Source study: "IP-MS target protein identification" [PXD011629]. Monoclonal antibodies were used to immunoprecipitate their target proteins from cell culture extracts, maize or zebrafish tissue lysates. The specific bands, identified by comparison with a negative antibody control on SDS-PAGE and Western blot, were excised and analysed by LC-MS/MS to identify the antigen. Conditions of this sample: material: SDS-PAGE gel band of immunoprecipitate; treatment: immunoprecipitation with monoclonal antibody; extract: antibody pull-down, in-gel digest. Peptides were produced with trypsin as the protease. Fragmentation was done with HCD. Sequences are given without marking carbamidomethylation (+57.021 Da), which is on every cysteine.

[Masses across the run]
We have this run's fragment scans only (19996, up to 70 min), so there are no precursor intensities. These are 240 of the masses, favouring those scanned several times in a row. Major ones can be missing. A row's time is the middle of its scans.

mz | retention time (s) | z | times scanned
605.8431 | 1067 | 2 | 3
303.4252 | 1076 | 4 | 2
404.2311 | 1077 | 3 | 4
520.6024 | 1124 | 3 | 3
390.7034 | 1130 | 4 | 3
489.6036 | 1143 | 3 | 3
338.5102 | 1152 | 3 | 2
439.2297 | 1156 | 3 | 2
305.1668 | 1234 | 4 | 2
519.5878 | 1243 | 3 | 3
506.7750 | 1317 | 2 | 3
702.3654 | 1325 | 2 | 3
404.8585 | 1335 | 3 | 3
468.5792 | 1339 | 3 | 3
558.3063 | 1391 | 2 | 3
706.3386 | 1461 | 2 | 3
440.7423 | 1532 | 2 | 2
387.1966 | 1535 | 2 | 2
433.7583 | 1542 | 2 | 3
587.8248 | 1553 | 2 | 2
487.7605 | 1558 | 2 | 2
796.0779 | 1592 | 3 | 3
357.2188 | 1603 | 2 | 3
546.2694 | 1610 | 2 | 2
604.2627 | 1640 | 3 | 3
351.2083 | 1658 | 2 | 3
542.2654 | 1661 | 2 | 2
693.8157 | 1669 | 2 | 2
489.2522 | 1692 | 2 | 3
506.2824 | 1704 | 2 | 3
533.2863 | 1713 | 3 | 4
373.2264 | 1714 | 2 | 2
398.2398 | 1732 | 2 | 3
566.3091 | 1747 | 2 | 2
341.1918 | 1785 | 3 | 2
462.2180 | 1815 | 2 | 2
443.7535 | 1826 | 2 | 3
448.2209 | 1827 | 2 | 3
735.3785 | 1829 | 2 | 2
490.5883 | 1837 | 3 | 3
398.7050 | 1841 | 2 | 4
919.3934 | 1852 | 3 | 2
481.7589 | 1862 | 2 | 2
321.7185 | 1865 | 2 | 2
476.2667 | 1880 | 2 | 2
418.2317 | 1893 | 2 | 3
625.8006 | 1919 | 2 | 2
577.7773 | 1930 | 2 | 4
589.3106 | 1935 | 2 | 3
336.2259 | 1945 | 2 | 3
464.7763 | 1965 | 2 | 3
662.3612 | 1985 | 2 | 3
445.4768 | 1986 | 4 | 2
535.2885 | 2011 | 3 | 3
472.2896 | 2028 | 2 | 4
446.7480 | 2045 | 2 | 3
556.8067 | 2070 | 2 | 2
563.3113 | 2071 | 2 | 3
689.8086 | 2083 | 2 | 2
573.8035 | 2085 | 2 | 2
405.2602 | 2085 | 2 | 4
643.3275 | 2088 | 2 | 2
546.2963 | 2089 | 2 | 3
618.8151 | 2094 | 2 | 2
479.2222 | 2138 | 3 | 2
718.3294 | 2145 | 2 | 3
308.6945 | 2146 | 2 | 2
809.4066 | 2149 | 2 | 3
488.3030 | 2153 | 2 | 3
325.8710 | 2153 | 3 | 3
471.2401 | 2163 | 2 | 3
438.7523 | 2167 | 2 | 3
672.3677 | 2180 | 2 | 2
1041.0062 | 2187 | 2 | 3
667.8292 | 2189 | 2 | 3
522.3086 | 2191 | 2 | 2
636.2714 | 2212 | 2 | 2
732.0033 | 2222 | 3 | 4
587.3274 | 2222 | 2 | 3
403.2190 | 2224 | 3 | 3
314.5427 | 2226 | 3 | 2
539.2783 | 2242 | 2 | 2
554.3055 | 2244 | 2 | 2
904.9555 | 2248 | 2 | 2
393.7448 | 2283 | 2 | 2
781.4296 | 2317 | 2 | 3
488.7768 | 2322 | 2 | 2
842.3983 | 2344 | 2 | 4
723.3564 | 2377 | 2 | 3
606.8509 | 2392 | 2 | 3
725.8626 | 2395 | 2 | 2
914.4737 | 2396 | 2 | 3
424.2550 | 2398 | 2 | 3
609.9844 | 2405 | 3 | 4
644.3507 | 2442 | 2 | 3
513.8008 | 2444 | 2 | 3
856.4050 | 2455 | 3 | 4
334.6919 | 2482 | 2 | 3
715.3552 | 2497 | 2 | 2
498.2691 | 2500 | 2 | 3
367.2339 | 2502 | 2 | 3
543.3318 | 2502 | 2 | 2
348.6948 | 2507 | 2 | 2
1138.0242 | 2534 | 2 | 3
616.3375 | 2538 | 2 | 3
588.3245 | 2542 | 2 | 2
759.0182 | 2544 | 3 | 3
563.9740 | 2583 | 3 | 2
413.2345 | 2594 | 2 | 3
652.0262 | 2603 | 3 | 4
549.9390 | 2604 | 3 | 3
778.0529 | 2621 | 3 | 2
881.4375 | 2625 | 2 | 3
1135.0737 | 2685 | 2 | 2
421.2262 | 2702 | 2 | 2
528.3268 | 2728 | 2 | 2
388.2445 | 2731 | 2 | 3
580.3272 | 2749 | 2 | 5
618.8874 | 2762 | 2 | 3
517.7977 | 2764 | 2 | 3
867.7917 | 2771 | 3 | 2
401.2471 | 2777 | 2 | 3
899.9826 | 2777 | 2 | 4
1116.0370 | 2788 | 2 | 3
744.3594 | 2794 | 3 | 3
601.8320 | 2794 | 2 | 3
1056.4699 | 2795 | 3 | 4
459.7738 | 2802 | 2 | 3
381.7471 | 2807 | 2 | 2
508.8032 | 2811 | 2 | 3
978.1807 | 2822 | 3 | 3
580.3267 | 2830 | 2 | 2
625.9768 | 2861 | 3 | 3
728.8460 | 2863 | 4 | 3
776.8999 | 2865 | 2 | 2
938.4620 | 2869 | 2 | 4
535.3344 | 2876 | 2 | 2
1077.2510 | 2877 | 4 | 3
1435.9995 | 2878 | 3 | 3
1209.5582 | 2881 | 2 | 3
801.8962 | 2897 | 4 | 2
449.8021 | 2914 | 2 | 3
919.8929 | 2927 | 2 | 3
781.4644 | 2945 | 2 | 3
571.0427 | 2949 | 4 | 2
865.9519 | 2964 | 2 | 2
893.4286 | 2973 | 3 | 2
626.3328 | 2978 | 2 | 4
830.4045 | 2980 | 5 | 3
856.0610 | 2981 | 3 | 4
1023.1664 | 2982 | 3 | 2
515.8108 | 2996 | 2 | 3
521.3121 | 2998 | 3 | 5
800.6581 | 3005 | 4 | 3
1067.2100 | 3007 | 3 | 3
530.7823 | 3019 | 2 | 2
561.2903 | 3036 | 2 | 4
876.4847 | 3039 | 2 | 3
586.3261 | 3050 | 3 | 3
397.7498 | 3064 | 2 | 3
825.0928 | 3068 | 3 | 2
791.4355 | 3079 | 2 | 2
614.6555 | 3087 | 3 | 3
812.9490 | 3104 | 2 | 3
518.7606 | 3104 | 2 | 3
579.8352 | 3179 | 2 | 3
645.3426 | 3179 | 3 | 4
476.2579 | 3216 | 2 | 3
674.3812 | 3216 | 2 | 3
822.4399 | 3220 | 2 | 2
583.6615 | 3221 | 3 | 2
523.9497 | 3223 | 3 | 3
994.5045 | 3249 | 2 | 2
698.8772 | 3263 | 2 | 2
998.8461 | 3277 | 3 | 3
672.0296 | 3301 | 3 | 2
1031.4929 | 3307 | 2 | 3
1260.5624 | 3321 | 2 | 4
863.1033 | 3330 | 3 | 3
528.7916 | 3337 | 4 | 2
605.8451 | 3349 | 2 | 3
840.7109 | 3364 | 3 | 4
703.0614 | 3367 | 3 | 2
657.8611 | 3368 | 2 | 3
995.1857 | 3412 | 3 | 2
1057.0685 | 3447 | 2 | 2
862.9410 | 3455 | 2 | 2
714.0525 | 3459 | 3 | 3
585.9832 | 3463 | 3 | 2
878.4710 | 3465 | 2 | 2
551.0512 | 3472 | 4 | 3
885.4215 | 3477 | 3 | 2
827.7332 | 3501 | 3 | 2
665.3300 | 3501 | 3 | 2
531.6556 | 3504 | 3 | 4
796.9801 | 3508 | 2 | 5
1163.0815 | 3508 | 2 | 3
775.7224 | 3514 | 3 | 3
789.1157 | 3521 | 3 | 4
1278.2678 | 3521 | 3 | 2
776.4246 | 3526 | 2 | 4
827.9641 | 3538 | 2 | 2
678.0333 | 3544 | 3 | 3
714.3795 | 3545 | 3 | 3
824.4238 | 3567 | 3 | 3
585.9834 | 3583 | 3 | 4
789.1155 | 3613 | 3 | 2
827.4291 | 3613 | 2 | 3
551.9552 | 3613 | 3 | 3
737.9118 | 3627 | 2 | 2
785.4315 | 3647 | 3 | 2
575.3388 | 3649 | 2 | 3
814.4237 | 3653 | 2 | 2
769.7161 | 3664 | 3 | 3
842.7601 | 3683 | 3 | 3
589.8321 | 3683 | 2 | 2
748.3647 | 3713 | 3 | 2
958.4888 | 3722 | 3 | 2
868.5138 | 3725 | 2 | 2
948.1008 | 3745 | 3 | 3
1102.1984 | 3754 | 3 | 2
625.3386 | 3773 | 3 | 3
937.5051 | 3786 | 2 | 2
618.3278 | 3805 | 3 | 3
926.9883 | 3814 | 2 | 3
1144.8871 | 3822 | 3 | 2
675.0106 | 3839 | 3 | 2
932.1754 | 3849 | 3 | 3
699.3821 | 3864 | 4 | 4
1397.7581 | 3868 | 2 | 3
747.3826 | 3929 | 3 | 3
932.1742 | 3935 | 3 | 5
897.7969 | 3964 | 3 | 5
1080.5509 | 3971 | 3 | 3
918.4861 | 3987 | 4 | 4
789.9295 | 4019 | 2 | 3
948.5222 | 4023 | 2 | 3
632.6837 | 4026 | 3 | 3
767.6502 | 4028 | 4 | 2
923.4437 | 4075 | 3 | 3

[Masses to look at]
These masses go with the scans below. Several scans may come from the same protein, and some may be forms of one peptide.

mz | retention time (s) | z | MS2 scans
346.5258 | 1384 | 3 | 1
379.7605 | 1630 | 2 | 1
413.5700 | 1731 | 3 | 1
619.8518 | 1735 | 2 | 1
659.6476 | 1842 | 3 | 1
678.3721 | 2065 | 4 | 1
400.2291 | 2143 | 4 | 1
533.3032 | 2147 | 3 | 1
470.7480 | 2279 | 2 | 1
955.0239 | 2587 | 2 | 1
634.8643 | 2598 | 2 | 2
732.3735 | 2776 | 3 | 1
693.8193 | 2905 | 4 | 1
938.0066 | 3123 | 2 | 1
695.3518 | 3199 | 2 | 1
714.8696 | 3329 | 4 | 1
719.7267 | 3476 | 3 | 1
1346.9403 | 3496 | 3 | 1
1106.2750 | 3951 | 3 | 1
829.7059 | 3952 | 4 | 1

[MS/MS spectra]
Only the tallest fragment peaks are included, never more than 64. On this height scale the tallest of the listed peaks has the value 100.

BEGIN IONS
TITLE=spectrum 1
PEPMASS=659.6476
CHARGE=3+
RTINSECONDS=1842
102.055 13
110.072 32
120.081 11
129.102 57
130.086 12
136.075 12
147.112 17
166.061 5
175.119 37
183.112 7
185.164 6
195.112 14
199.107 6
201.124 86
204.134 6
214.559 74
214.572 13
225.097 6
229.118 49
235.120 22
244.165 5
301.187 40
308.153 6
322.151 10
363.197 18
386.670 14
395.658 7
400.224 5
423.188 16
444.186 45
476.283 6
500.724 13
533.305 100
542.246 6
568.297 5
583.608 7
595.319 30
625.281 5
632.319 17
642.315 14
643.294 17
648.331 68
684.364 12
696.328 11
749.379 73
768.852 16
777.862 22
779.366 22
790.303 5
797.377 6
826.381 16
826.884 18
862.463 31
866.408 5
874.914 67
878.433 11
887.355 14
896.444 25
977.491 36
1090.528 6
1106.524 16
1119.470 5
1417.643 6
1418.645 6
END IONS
Matched peaks:
y1 +R	175.119
y3 +ST	363.197
y4 +L	476.283
y5 +G	533.305
y6 +D	648.331
y7 +T	749.379
y8 +L	862.463
y9 +D	977.491
y10 +E	1106.524
y13 +SSH	1417.643
y14 2+ +H	777.862
y15 2+ +P	826.381
y16 2+ +P	874.914
y16 3+	583.608
b2 +VE	229.118
b9 2+	500.724
y14-H2O 2+	768.852
y16-NH3 2+	866.408
a2	201.124
int PP	195.112
int HS	225.097
int PH	235.120
int PHS	322.151
int PPHSSH	643.294
immonium E	102.055
immonium H	110.072
y15 2+ M+1	826.884
y13 M+1	1418.645
Interpretation: VEPPHSSHEDLTDGLSTR
Confidence in the match: 0.99
From: Transmembrane protein 94 (TMEM94, Q12767, Homo sapiens)

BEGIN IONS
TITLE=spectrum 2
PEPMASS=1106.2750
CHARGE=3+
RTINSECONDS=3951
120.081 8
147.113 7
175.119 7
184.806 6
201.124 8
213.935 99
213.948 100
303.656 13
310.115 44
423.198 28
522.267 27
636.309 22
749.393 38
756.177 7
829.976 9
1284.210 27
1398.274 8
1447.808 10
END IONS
Matched peaks:
y1 +R	175.119
y24 2+	1284.210
b3 +DGH	310.115
b4 +L	423.198
b5 +V	522.267
b6 +N	636.309
b7 +L	749.393
int SL	201.124
immonium F	120.081
Interpretation: DGHLVNLPVSLLVEGDIIALRPGQESFASLR selected as M+1
Confidence in the match: 0.60
From: Transmembrane protein 94 (TMEM94, Q12767, Homo sapiens), if the peptide is right

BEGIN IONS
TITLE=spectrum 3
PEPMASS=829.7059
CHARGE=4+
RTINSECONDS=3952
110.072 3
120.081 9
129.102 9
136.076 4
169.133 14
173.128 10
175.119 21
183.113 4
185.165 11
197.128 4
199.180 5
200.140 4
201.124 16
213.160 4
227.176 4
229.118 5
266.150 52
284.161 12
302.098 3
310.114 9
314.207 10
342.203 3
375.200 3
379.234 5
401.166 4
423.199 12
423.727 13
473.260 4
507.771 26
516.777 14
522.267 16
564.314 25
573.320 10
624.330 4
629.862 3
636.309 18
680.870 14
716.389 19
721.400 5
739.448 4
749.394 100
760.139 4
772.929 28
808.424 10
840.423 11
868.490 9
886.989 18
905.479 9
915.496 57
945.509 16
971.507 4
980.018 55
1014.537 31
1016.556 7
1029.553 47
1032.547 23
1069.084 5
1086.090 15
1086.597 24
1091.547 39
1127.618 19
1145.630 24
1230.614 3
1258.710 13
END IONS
Matched peaks:
y1 +R	175.119
y10	1091.547
y11 2+ +R	624.330
y12 2+ +L	680.870
y13 2+ +A	716.389
y14 2+ +I	772.929
y16 2+ +DI	886.989
y17 2+ +G	915.496
y18 2+ +E	980.018
y19 2+ +V	1029.553
y20 2+ +L	1086.090
b3 +DGH	310.114
b4 +L	423.199
b5 +V	522.267
b6 +N	636.309
b7 +L	749.394
b7 2+	375.200
b8 2+ +P	423.727
b9 +V	945.509
b9 2+	473.260
b10 +S	1032.547
b10 2+	516.777
b11 +L	1145.630
b11 2+	573.320
b12 +L	1258.710
b12 2+	629.862
y11-NH3	1230.614
y18-NH3 2+	971.507
b10-H2O	1014.537
b10-H2O 2+	507.771
b11-H2O	1127.618
b11-H2O 2+	564.314
a7	721.400
int PV-CO	169.133
int SL-CO	173.128
int SL-H2O	183.113
int LV-CO	185.165
int PV	197.128
int LL-CO	199.180
int SL	201.124
int LV	213.160
int LL	227.176
int VE	229.118
int PVS-H2O	266.150
int PVS	284.161
int EGD	302.098
int SLL	314.207
int LVE	342.203
int VEGD	401.166
immonium H	110.072
immonium F	120.081
y20 2+ M+1	1086.597
Interpretation: DGHLVNLPVSLLVEGDIIALRPGQESFASLR
Confidence in the match: 0.99
From: Transmembrane protein 94 (TMEM94, Q12767, Homo sapiens)

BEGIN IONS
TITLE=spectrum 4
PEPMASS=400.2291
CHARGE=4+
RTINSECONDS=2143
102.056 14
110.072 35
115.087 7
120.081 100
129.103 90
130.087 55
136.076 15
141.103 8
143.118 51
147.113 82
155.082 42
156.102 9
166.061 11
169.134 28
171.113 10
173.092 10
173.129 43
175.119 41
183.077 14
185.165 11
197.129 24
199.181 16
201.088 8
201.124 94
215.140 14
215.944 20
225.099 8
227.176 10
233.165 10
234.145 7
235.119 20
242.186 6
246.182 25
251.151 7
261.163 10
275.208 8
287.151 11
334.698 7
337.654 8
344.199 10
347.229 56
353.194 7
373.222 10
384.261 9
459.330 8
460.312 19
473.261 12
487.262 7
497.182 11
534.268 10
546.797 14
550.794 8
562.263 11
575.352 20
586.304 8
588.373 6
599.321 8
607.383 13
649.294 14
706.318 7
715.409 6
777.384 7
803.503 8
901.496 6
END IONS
Matched peaks:
y1 +K	147.113
y2 +V	246.182
y3 +T	347.229
y4 +I	460.312
y5 +F	607.383
y7 +PV	803.503
b2 +EA	201.088
y1-H2O	129.103
y1-NH3	130.087
b2-H2O	183.077
b5-H2O	562.263
b6-H2O	649.294
b7-H2O	777.384
b9-H2O 2+	487.262
a1	102.056
a2	173.092
int PVF	344.199
int HSK	353.194
immonium H	110.072
immonium F	120.081
Interpretation: EAEIHSKPVFITVK
Confidence in the match: 0.99
From: Prostaglandin F2 receptor negative regulator (PTGFRN, Q9P2B2, Homo sapiens)

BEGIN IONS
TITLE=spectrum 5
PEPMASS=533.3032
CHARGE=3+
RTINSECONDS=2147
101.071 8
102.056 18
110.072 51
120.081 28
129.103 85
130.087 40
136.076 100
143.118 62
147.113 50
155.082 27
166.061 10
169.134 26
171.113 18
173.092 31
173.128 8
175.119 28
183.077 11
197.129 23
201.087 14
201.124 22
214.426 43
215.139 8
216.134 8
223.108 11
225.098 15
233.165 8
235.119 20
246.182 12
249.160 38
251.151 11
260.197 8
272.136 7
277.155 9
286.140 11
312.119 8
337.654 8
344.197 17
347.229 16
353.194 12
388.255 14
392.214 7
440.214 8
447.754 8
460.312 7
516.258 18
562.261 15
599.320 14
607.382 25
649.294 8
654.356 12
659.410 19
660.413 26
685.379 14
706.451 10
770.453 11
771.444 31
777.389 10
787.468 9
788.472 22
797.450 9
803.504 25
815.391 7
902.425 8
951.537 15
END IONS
Same neutral mass as scan 4, at another charge and at about the same time. Recurring here: scan 4's b2, y1, y2, y3, y4, y5 and y7.
Matched peaks:
y1 +K	147.113
y2 +V	246.182
y3 +T	347.229
y4 +I	460.312
y5 +F	607.382
y6 +V	706.451
y7 +P	803.504
b2 +EA	201.087
y1-H2O	129.103
y1-NH3	130.087
b2-H2O	183.077
b3-H2O	312.119
b5-H2O	562.261
b6-H2O	649.294
b7-H2O	777.389
a1	102.056
a2	173.092
int PVF	344.197
int HSK	353.194
immonium H	110.072
immonium F	120.081
Interpretation: EAEIHSKPVFITVK
Confidence in the match: 0.99
From: Prostaglandin F2 receptor negative regulator (PTGFRN, Q9P2B2, Homo sapiens)

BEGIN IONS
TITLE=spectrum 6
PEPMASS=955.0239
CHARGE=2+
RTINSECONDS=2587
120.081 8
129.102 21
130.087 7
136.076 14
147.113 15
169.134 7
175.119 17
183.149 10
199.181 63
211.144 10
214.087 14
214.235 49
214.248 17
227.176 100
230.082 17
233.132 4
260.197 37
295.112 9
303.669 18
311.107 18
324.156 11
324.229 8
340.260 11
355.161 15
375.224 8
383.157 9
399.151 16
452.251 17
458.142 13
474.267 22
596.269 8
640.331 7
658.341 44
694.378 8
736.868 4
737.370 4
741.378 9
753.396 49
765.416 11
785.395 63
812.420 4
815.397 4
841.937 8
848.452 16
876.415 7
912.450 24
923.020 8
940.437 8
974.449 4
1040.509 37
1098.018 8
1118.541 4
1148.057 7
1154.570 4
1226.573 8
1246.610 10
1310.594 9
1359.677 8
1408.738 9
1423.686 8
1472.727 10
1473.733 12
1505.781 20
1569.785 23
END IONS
Matched peaks:
y1 +K	147.113
y2 +L	260.197
y3 +D	375.224
y6 +PGE	658.341
y8 +AM[+15.9949]	876.415
y10 +EL	1118.541
y13 +PEK	1472.727
y13 2+	736.868
y14 +P	1569.785
y14 2+	785.395
y15 2+ +L	841.937
b2 +II	227.176
b3 +L	340.260
y1-H2O	129.102
y1-NH3	130.087
y6-H2O	640.331
y7-CH4SO	741.378
y8-CH4SO	812.420
y13-CH4SO	1408.738
y14-CH4SO	1505.781
y14-CH4SO 2+	753.396
a2	199.181
precursor-CH4SO 2+	923.020
int PPE	324.156
int ILP	324.229
int PGED	399.151
int PPEK	452.251
int PPEKEL	694.378
y13 2+ M+1	737.370
y13 M+1	1473.733
Interpretation: IILPPEKELAM[+15.9949]PGEDLK
Confidence in the match: 0.99
From: Elongation factor Tu, mitochondrial (TUFM, P49411, Homo sapiens)

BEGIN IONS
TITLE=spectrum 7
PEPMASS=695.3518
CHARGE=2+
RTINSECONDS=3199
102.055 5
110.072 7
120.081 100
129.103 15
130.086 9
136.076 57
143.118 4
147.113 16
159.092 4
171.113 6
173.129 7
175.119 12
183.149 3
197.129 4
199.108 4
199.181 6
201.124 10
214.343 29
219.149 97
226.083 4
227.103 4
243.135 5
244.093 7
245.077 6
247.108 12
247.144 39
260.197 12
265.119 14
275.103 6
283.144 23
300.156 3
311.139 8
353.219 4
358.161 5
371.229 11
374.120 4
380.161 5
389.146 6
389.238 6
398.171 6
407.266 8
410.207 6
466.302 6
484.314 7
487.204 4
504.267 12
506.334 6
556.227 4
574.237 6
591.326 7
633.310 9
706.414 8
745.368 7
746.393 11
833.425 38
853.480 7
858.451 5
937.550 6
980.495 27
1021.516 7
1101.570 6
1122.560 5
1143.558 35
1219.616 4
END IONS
Matched peaks:
y1 +K	147.113
y2 +L	260.197
y3 +E	389.238
y4 +D	504.267
y5 +E	633.310
y6 +L	746.393
y7 +S	833.425
y8 +F	980.495
y9 +Y	1143.558
b2 +FV	247.144
b3 +Y	410.207
y1-H2O	129.103
y1-NH3	130.086
y3-H2O	371.229
a2	219.149
int SL-CO	173.129
int SL	201.124
int LE	243.135
int ED	245.077
int YF-CO	283.144
int YF	311.139
int LED	358.161
int EDE	374.120
int YFS-H2O	380.161
int YFS	398.171
int LEDE	487.204
immonium E	102.055
immonium F	120.081
immonium Y	136.076
Interpretation: FVYFSLEDELK
Confidence in the match: 0.99
From: Transmembrane protein 94 (TMEM94, Q12767, Homo sapiens)

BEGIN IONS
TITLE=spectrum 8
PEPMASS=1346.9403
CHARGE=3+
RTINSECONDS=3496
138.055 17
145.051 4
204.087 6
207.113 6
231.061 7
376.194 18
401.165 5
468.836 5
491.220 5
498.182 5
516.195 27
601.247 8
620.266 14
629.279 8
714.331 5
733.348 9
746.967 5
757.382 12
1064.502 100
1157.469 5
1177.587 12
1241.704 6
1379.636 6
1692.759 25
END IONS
Matched peaks:
y3 +SNR	376.194
y4 +D	491.220
y5 +E	620.266
y6 +L	733.348
y9 +PSF	1064.502
y10 +I	1177.587
y12 +SD	1379.636
y15 +PTD	1692.759
b2 +DD	231.061
b6	601.247
b7 +L	714.331
int PTDS	401.165
int PTDSD	516.195
int PTDSDI	629.279
Interpretation: DDAEGLLLM[+15.9949]EEEGHSDLISFQPTDSDIPSFLEDSNR selected as M+1
Confidence in the match: 0.85
From: Transmembrane protein 94 (TMEM94, Q12767, Homo sapiens)

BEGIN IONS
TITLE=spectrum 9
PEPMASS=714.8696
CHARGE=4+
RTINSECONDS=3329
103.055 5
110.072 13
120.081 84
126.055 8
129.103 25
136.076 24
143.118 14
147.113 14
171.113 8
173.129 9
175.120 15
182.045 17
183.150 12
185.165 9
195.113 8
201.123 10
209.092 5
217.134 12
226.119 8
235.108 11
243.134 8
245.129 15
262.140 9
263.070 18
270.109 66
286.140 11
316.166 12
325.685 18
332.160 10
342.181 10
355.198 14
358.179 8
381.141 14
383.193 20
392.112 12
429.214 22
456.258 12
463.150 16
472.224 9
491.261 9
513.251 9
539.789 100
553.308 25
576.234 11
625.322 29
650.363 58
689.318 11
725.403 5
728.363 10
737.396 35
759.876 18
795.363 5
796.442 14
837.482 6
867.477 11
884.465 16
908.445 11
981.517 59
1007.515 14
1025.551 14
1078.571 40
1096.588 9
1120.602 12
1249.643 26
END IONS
Matched peaks:
y1 +R	175.120
y4 +PSP	456.258
y5 +P	553.308
y6 +P	650.363
y6 2+	325.685
y7 +S	737.396
y8 +F	884.465
y9 +P	981.517
y9 2+	491.261
y10 +P	1078.571
y10 2+	539.789
b2 +GI	171.113
b7	795.363
b8 +I	908.445
b9 +V	1007.515
b10 +L	1120.602
b11 +E	1249.643
b11 2+	625.322
b14 2+ +PGD	759.876
y3-NH3	342.181
a2	143.118
int PP	195.113
int FP-CO	217.134
int FS	235.108
int LE	243.134
int FP	245.129
int PGD	270.109
int GDL	286.140
int PFS	332.160
int PGDL	383.193
int PPFS	429.214
immonium H	110.072
immonium F	120.081
Interpretation: GIKDDEHIVLEPGDLFPPFSPPPSPR
Confidence in the match: 0.99
From: Transmembrane protein 94 (TMEM94, Q12767, Homo sapiens)

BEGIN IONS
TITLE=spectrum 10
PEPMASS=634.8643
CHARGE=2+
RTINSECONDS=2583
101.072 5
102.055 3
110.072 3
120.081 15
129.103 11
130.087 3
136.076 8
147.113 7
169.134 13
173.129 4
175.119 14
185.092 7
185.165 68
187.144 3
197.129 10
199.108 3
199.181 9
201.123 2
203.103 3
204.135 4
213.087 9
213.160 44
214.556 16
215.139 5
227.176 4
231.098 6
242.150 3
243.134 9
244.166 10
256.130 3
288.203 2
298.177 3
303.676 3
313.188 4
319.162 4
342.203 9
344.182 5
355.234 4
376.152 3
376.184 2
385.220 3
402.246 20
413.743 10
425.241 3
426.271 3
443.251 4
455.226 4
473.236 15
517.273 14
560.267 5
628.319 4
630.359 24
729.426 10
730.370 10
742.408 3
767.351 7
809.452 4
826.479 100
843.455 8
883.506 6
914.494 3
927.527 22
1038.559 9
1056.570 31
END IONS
Matched peaks:
y1 +R	175.119
y2 +I	288.203
y3 +N	402.246
y4 +D	517.273
y5 +I	630.359
y6 +V	729.426
y7 +P	826.479
y7 2+	413.743
y8 +T	927.527
y9 +E	1056.570
b2 +VL	213.160
b3 +E	342.203
b4 +T	443.251
y3-NH3	385.220
y7-NH3	809.452
y9-H2O	1038.559
b4-H2O	425.241
a2	185.165
int PV-CO	169.134
int PV	197.129
int TP	199.108
int ET-CO	203.103
int ET-H2O	213.087
int LE-CO	215.139
int ET	231.098
int LE	243.134
int TPV	298.177
int LET	344.182
immonium E	102.055
Interpretation: VLETPVIDNIR
Confidence in the match: 0.99
From: Transmembrane protein 94 (TMEM94, Q12767, Homo sapiens)

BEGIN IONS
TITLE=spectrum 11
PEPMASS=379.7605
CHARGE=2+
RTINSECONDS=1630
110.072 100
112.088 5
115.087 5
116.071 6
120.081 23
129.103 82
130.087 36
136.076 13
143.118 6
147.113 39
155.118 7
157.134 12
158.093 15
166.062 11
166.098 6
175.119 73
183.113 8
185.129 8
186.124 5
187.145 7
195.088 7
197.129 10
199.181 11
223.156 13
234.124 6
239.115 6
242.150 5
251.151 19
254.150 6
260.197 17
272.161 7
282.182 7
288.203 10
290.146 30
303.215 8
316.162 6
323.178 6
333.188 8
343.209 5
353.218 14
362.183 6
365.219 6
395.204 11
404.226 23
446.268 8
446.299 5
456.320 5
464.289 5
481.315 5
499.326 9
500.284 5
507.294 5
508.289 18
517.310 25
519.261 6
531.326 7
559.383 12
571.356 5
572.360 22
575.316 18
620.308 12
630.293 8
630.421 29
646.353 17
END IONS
Matched peaks:
y1 +K	147.113
y2 +L	260.197
y4 +SV	446.299
y5 +L	559.383
y6 +A	630.421
b5	499.326
y1-H2O	129.103
y1-NH3	130.087
b2-NH3	183.113
b5-H2O	481.315
Interpretation: KALSVLK
Confidence in the match: 0.99
From: Transmembrane protein 94 (TMEM94, Q12767, Homo sapiens)

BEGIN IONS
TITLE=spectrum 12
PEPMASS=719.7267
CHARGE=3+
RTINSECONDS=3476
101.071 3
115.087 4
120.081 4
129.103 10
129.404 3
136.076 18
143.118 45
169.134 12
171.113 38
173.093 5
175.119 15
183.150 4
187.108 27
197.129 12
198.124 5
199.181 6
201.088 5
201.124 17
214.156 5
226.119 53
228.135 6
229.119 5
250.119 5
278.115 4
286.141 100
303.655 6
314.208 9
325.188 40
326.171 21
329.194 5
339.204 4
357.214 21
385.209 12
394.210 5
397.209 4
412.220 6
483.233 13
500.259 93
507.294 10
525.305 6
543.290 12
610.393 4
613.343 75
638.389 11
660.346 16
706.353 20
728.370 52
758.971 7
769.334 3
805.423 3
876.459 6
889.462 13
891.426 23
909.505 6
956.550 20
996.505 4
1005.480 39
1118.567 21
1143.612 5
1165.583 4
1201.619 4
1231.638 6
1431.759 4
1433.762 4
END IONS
Matched peaks:
y1 +R	175.119
y3 +PG	329.194
y5 +S[+27.9949]V	543.290
y6 +Y	706.353
y7 +V	805.423
y8 +A	876.459
y11 +PVE	1201.619
b2 +DL	229.119
b8	956.550
y7-H2O 2+	394.210
a2	201.124
immonium F	120.081
immonium Y	136.076
Interpretation: DLEKPFLLPVEAVYS[+27.9949]VPGR
Confidence in the match: 0.70
From: Elongation factor Tu, mitochondrial (TUFM, P49411, Homo sapiens), if the peptide is right

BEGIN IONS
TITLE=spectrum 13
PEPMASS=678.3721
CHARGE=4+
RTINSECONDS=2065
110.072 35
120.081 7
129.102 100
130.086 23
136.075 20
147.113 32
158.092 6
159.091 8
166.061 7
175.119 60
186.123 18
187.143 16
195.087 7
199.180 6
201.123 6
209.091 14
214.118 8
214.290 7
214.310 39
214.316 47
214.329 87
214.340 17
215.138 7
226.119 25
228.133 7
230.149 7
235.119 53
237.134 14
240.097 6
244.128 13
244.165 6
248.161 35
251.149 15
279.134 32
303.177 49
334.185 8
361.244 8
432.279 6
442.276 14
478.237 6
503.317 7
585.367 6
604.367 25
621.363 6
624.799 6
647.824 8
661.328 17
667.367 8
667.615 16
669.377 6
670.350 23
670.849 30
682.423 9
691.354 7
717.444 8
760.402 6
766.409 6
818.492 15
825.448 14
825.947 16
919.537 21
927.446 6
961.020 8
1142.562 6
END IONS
Matched peaks:
y1 +K	147.113
y2 +T	248.161
y3 +I	361.244
y4 +A	432.279
y5 +A	503.317
y6 +T	604.367
y7 +L	717.444
y8 +T	818.492
y9 +T	919.537
y12 2+ +HGK	621.363
y16 2+	825.448
y19 2+ +GTI	961.020
b2 +DK	244.128
b4 +PH	478.237
b6 +VN	691.354
b22 3+	760.402
y1-H2O	129.102
y1-NH3	130.086
y2-H2O	230.149
b2-H2O	226.119
int PHV	334.185
immonium H	110.072
y16 2+ M+1	825.947
Interpretation: DKPHVNVGTIGHVDHGKTTLTAAITK
Confidence in the match: 0.99
From: Elongation factor Tu, mitochondrial (TUFM, P49411, Homo sapiens)

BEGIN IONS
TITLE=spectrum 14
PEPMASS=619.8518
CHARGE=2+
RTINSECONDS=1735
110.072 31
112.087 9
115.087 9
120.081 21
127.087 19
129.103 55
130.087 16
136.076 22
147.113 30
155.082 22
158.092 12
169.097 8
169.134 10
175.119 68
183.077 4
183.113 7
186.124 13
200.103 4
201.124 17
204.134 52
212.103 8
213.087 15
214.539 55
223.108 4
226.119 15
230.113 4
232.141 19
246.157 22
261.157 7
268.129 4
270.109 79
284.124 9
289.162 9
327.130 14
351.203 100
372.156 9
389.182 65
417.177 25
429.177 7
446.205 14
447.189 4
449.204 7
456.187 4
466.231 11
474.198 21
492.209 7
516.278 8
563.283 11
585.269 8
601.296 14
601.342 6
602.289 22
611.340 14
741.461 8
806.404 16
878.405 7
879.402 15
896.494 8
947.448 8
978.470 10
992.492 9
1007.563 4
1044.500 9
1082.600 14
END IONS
Matched peaks:
y1 +R	175.119
y2 +G	232.141
y8	896.494
y10 +SV	1082.600
b7	741.461
b9 +HE	1007.563
y1-NH3	158.092
precursor-NH3 2+	611.340
immonium H	110.072
immonium R-NH3	112.087
Interpretation: RSVLALTHEGR
Confidence in the match: 0.99
From: Prostaglandin F2 receptor negative regulator (PTGFRN, Q9P2B2, Homo sapiens)

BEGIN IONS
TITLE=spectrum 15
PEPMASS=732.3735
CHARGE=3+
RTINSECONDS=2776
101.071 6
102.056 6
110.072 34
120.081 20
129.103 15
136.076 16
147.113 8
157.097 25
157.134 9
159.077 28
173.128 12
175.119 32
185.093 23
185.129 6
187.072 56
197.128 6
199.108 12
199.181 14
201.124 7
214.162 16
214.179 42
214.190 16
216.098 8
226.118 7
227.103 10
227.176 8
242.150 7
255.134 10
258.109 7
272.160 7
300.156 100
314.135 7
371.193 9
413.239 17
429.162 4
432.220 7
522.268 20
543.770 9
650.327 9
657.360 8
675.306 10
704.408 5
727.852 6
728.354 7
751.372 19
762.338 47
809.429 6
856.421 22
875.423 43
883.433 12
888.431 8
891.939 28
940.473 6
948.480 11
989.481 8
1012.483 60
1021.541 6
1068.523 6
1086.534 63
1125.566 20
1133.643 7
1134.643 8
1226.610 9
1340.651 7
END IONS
Matched peaks:
y1 +R	175.119
y3 +QE	432.220
y5 +NE	675.306
y6 +S	762.338
y7 +L	875.423
y8 +H	1012.483
y9 +L	1125.566
y10 +T	1226.610
y11 +N	1340.651
y12 2+ +N	727.852
y15 2+ +GSL	856.421
y16 2+ +A	891.939
y17 2+ +L	948.480
b2 +DA	187.072
b3 +L	300.156
b4 +L	413.239
y16-NH3 2+	883.433
a2	159.077
a3	272.160
int AL-CO	157.134
int SL-CO	173.128
int AL	185.129
int LL-CO	199.181
int SL	201.124
int NT	216.098
int LL	227.176
int LAG	242.150
int EQ	258.109
immonium Q	101.071
immonium E	102.056
immonium H	110.072
y12 2+ M+1	728.354
Interpretation: DALLAGSLNNTLHLSNEQER
Confidence in the match: 0.99
From: Transmembrane protein 94 (TMEM94, Q12767, Homo sapiens)

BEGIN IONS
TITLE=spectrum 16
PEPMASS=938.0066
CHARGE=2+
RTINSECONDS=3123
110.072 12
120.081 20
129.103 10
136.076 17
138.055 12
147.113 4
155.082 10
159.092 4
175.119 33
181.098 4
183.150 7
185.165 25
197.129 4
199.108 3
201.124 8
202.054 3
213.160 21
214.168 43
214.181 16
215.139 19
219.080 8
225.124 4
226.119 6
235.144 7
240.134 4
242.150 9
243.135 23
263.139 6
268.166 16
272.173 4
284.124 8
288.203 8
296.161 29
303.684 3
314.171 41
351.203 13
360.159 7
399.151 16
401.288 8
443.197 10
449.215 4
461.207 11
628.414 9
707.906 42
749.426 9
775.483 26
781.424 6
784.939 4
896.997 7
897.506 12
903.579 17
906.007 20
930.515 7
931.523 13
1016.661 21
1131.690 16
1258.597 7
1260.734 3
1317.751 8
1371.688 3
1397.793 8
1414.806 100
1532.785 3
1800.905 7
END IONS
Matched peaks:
y1 +R	175.119
y2 +L	288.203
y3 +I	401.288
y5 +NL	628.414
y6 +F	775.483
y7 +K	903.579
y8 +L	1016.661
y9 +D	1131.690
y10 +E	1260.734
y11 +G	1317.751
y12 +P	1414.806
y12 2+	707.906
y13 2+ +M[+15.9949]	781.424
b2 +EL	243.135
b3 +A	314.171
b4 +M[+15.9949]	461.207
y13-CH4SO 2+	749.426
b2-H2O	225.124
b3-H2O	296.161
b4-H2O	443.197
a2	215.139
precursor-CH4SO 2+	906.007
int PG	155.082
int AM[+15.9949]	219.080
int PGE	284.124
int PGED	399.151
immonium F	120.081
Interpretation: ELAM[+15.9949]PGEDLKFNLILR
Confidence in the match: 0.99
From: Elongation factor Tu, mitochondrial (TUFM, P49411, Homo sapiens)

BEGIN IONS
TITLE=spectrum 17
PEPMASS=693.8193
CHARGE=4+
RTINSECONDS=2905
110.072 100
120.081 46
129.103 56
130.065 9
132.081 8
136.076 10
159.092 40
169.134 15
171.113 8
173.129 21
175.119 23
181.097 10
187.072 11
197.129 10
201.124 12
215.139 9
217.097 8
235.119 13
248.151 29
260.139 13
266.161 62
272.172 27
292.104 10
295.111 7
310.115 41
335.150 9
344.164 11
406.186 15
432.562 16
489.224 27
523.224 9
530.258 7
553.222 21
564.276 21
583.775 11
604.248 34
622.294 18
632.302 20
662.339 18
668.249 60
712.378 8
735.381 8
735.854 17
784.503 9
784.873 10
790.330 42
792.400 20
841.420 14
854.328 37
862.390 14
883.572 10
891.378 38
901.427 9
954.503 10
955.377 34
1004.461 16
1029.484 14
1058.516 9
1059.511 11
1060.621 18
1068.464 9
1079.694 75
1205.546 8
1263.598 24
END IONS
Matched peaks:
y1 +R	175.119
y2 +C	335.150
y3 +A	406.186
y4 +M[+15.9949]	553.222
y5 +D	668.249
y6 +W	854.328
y7 +T	955.377
y8 +L	1068.464
b2 +HK	266.161
b12 2+	735.854
y4-CH4SO	489.224
y5-CH4SO	604.248
y6-CH4SO	790.330
y7-CH4SO	891.378
y8-CH4SO	1004.461
b2-H2O	248.151
immonium H	110.072
immonium F	120.081
immonium W	159.092
Interpretation: HKPFVSHFMPVM[+31.9898]FSLTWDM[+15.9949]ACR
Confidence in the match: 0.45
Could also be: HKPFVSHFM[+31.9898]PVMFSLTWDM[+15.9949]ACR (0.40)
The doubt is over which residue is modified.
From: Elongation factor Tu, mitochondrial (TUFM, P49411, Homo sapiens)

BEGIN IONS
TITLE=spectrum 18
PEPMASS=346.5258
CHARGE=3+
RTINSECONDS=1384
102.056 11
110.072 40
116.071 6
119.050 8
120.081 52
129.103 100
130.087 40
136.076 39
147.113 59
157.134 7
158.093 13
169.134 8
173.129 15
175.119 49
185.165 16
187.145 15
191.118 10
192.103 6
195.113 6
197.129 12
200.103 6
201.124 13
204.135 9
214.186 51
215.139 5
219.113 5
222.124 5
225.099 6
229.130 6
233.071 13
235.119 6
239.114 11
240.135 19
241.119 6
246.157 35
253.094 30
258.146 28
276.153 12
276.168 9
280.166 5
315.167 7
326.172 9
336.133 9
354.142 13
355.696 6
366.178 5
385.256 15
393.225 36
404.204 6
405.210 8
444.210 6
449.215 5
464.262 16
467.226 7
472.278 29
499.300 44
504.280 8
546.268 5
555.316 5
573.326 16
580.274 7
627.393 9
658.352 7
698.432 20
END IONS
Matched peaks:
y1 +K	147.113
y2 +E	276.153
y4 +PV	472.278
y5 +T	573.326
y6 2+ +H	355.696
y1-H2O	129.103
y1-NH3	130.087
y2-H2O	258.146
y5-H2O	555.316
y7-H2O 2+	404.204
a2	185.165
int PVE	326.172
int DHT-H2O	336.133
int DHT	354.142
int IDH	366.178
int IDHT	467.226
immonium E	102.056
immonium H	110.072
Interpretation: VIDHTPVEK
Confidence in the match: 0.99
From: Msx2-interacting protein (SPEN, Q96T58, Homo sapiens)

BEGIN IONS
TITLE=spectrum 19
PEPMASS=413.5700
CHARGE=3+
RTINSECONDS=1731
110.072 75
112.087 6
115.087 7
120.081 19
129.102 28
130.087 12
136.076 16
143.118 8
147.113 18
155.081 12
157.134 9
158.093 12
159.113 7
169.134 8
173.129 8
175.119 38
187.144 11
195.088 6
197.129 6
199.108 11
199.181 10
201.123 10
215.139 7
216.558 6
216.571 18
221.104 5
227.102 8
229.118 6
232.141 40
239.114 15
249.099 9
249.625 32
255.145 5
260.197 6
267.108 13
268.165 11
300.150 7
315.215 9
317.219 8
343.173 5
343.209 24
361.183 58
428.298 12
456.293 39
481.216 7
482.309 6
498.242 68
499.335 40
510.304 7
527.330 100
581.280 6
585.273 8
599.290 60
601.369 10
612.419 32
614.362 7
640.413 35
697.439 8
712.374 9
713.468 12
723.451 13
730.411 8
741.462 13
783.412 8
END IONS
Same neutral mass as scan 14, at another charge and at about the same time. The peaks in common include scan 14's b7, y1 and y2.
Matched peaks:
y1 +R	175.119
y2 +G	232.141
y3 +E	361.183
y4 +H	498.242
y4 2+	249.625
y5 +T	599.290
y5 2+	300.150
y6 +L	712.374
y7 +A	783.412
b3 +RSV	343.209
b4 +L	456.293
b5 +A	527.330
b6 +L	640.413
b7 +T	741.462
y1-NH3	158.093
y3-H2O	343.173
y4-NH3	481.216
y5-H2O	581.280
b5-NH3	510.304
b7-H2O	723.451
a3	315.215
a4	428.298
a5	499.335
a6	612.419
a7	713.468
int LT-CO	187.144
int LT-H2O	197.129
int LT	215.139
int TH-H2O	221.104
int TH	239.114
int HE-H2O	249.099
int HE	267.108
immonium H	110.072
immonium R-NH3	112.087
Interpretation: RSVLALTHEGR
Confidence in the match: 0.99
From: Prostaglandin F2 receptor negative regulator (PTGFRN, Q9P2B2, Homo sapiens)

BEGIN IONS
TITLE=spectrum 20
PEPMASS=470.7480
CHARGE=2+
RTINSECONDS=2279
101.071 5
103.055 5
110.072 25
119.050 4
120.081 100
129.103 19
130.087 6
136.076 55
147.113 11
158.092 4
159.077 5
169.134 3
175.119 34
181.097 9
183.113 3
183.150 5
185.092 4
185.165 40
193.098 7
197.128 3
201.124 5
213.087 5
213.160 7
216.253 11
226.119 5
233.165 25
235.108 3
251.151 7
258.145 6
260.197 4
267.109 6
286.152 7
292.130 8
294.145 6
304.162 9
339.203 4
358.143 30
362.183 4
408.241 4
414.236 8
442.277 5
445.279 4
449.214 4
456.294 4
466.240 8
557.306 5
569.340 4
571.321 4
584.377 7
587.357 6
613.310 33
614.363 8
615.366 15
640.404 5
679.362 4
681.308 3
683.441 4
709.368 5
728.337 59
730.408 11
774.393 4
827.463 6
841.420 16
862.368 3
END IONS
Matched peaks:
y1 +R	175.119
y3 +YQ	466.240
y4 +F	613.310
y5 +D	728.337
y6 +L	841.420
b2 +VL	213.160
y1-NH3	158.092
y2-NH3	286.152
y3-NH3	449.214
a2	185.165
int YQ	292.130
immonium Q	101.071
immonium F	120.081
immonium Y	136.076
Interpretation: VLDFYQR
Confidence in the match: 0.99
From: Transmembrane protein 94 (TMEM94, Q12767, Homo sapiens)

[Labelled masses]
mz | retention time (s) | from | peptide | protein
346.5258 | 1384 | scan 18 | VIDHTPVEK | SPEN
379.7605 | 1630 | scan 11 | KALSVLK | TMEM94
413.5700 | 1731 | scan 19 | RSVLALTHEGR | PTGFRN
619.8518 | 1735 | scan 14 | RSVLALTHEGR | PTGFRN
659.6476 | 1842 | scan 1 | VEPPHSSHEDLTDGLSTR | TMEM94
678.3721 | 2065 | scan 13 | DKPHVNVGTIGHVDHGKTTLTAAITK | TUFM
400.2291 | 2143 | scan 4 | EAEIHSKPVFITVK | PTGFRN
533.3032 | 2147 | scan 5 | EAEIHSKPVFITVK | PTGFRN
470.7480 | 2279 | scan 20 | VLDFYQR | TMEM94
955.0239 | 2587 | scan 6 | IILPPEKELAM[+15.9949]PGEDLK | TUFM
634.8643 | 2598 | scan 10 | VLETPVIDNIR | TMEM94
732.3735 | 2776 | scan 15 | DALLAGSLNNTLHLSNEQER | TMEM94
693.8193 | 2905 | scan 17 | HKPFVSHFMPVM[+31.9898]FSLTWDM[+15.9949]ACR (site uncertain) | TUFM
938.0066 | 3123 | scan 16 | ELAM[+15.9949]PGEDLKFNLILR | TUFM
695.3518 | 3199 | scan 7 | FVYFSLEDELK | TMEM94
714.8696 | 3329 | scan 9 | GIKDDEHIVLEPGDLFPPFSPPPSPR | TMEM94
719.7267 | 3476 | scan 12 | DLEKPFLLPVEAVYS[+27.9949]VPGR (uncertain) | TUFM, if the peptide is right
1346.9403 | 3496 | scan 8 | DDAEGLLLM[+15.9949]EEEGHSDLISFQPTDSDIPSFLEDSNR selected as M+1 | TMEM94
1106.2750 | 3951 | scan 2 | DGHLVNLPVSLLVEGDIIALRPGQESFASLR selected as M+1 (uncertain) | TMEM94, if the peptide is right
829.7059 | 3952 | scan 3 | DGHLVNLPVSLLVEGDIIALRPGQESFASLR | TMEM94

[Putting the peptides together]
- Scans 1, 3, 7, 8, 9, 10, 11, 15 and 20: 9 peptides of Transmembrane protein 94 (TMEM94, Q12767, Homo sapiens). These scans cover residues 21-27, 171-227, 245-255, 439-456, 467-486, 733-739, 851-861 and 913-948 of its 1356 residues. Scan 2 may belong here too.
- Scans 4, 5, 14 and 19: 2 peptides of Prostaglandin F2 receptor negative regulator (PTGFRN, Q9P2B2, Homo sapiens). These scans cover residues 194-204 and 809-822 of its 879 residues.
- Scans 6, 13, 16 and 17: 4 peptides of Elongation factor Tu, mitochondrial (TUFM, P49411, Homo sapiens). These scans cover residues 57-82 and 370-414 of its 455 residues. Scan 12 may belong here too.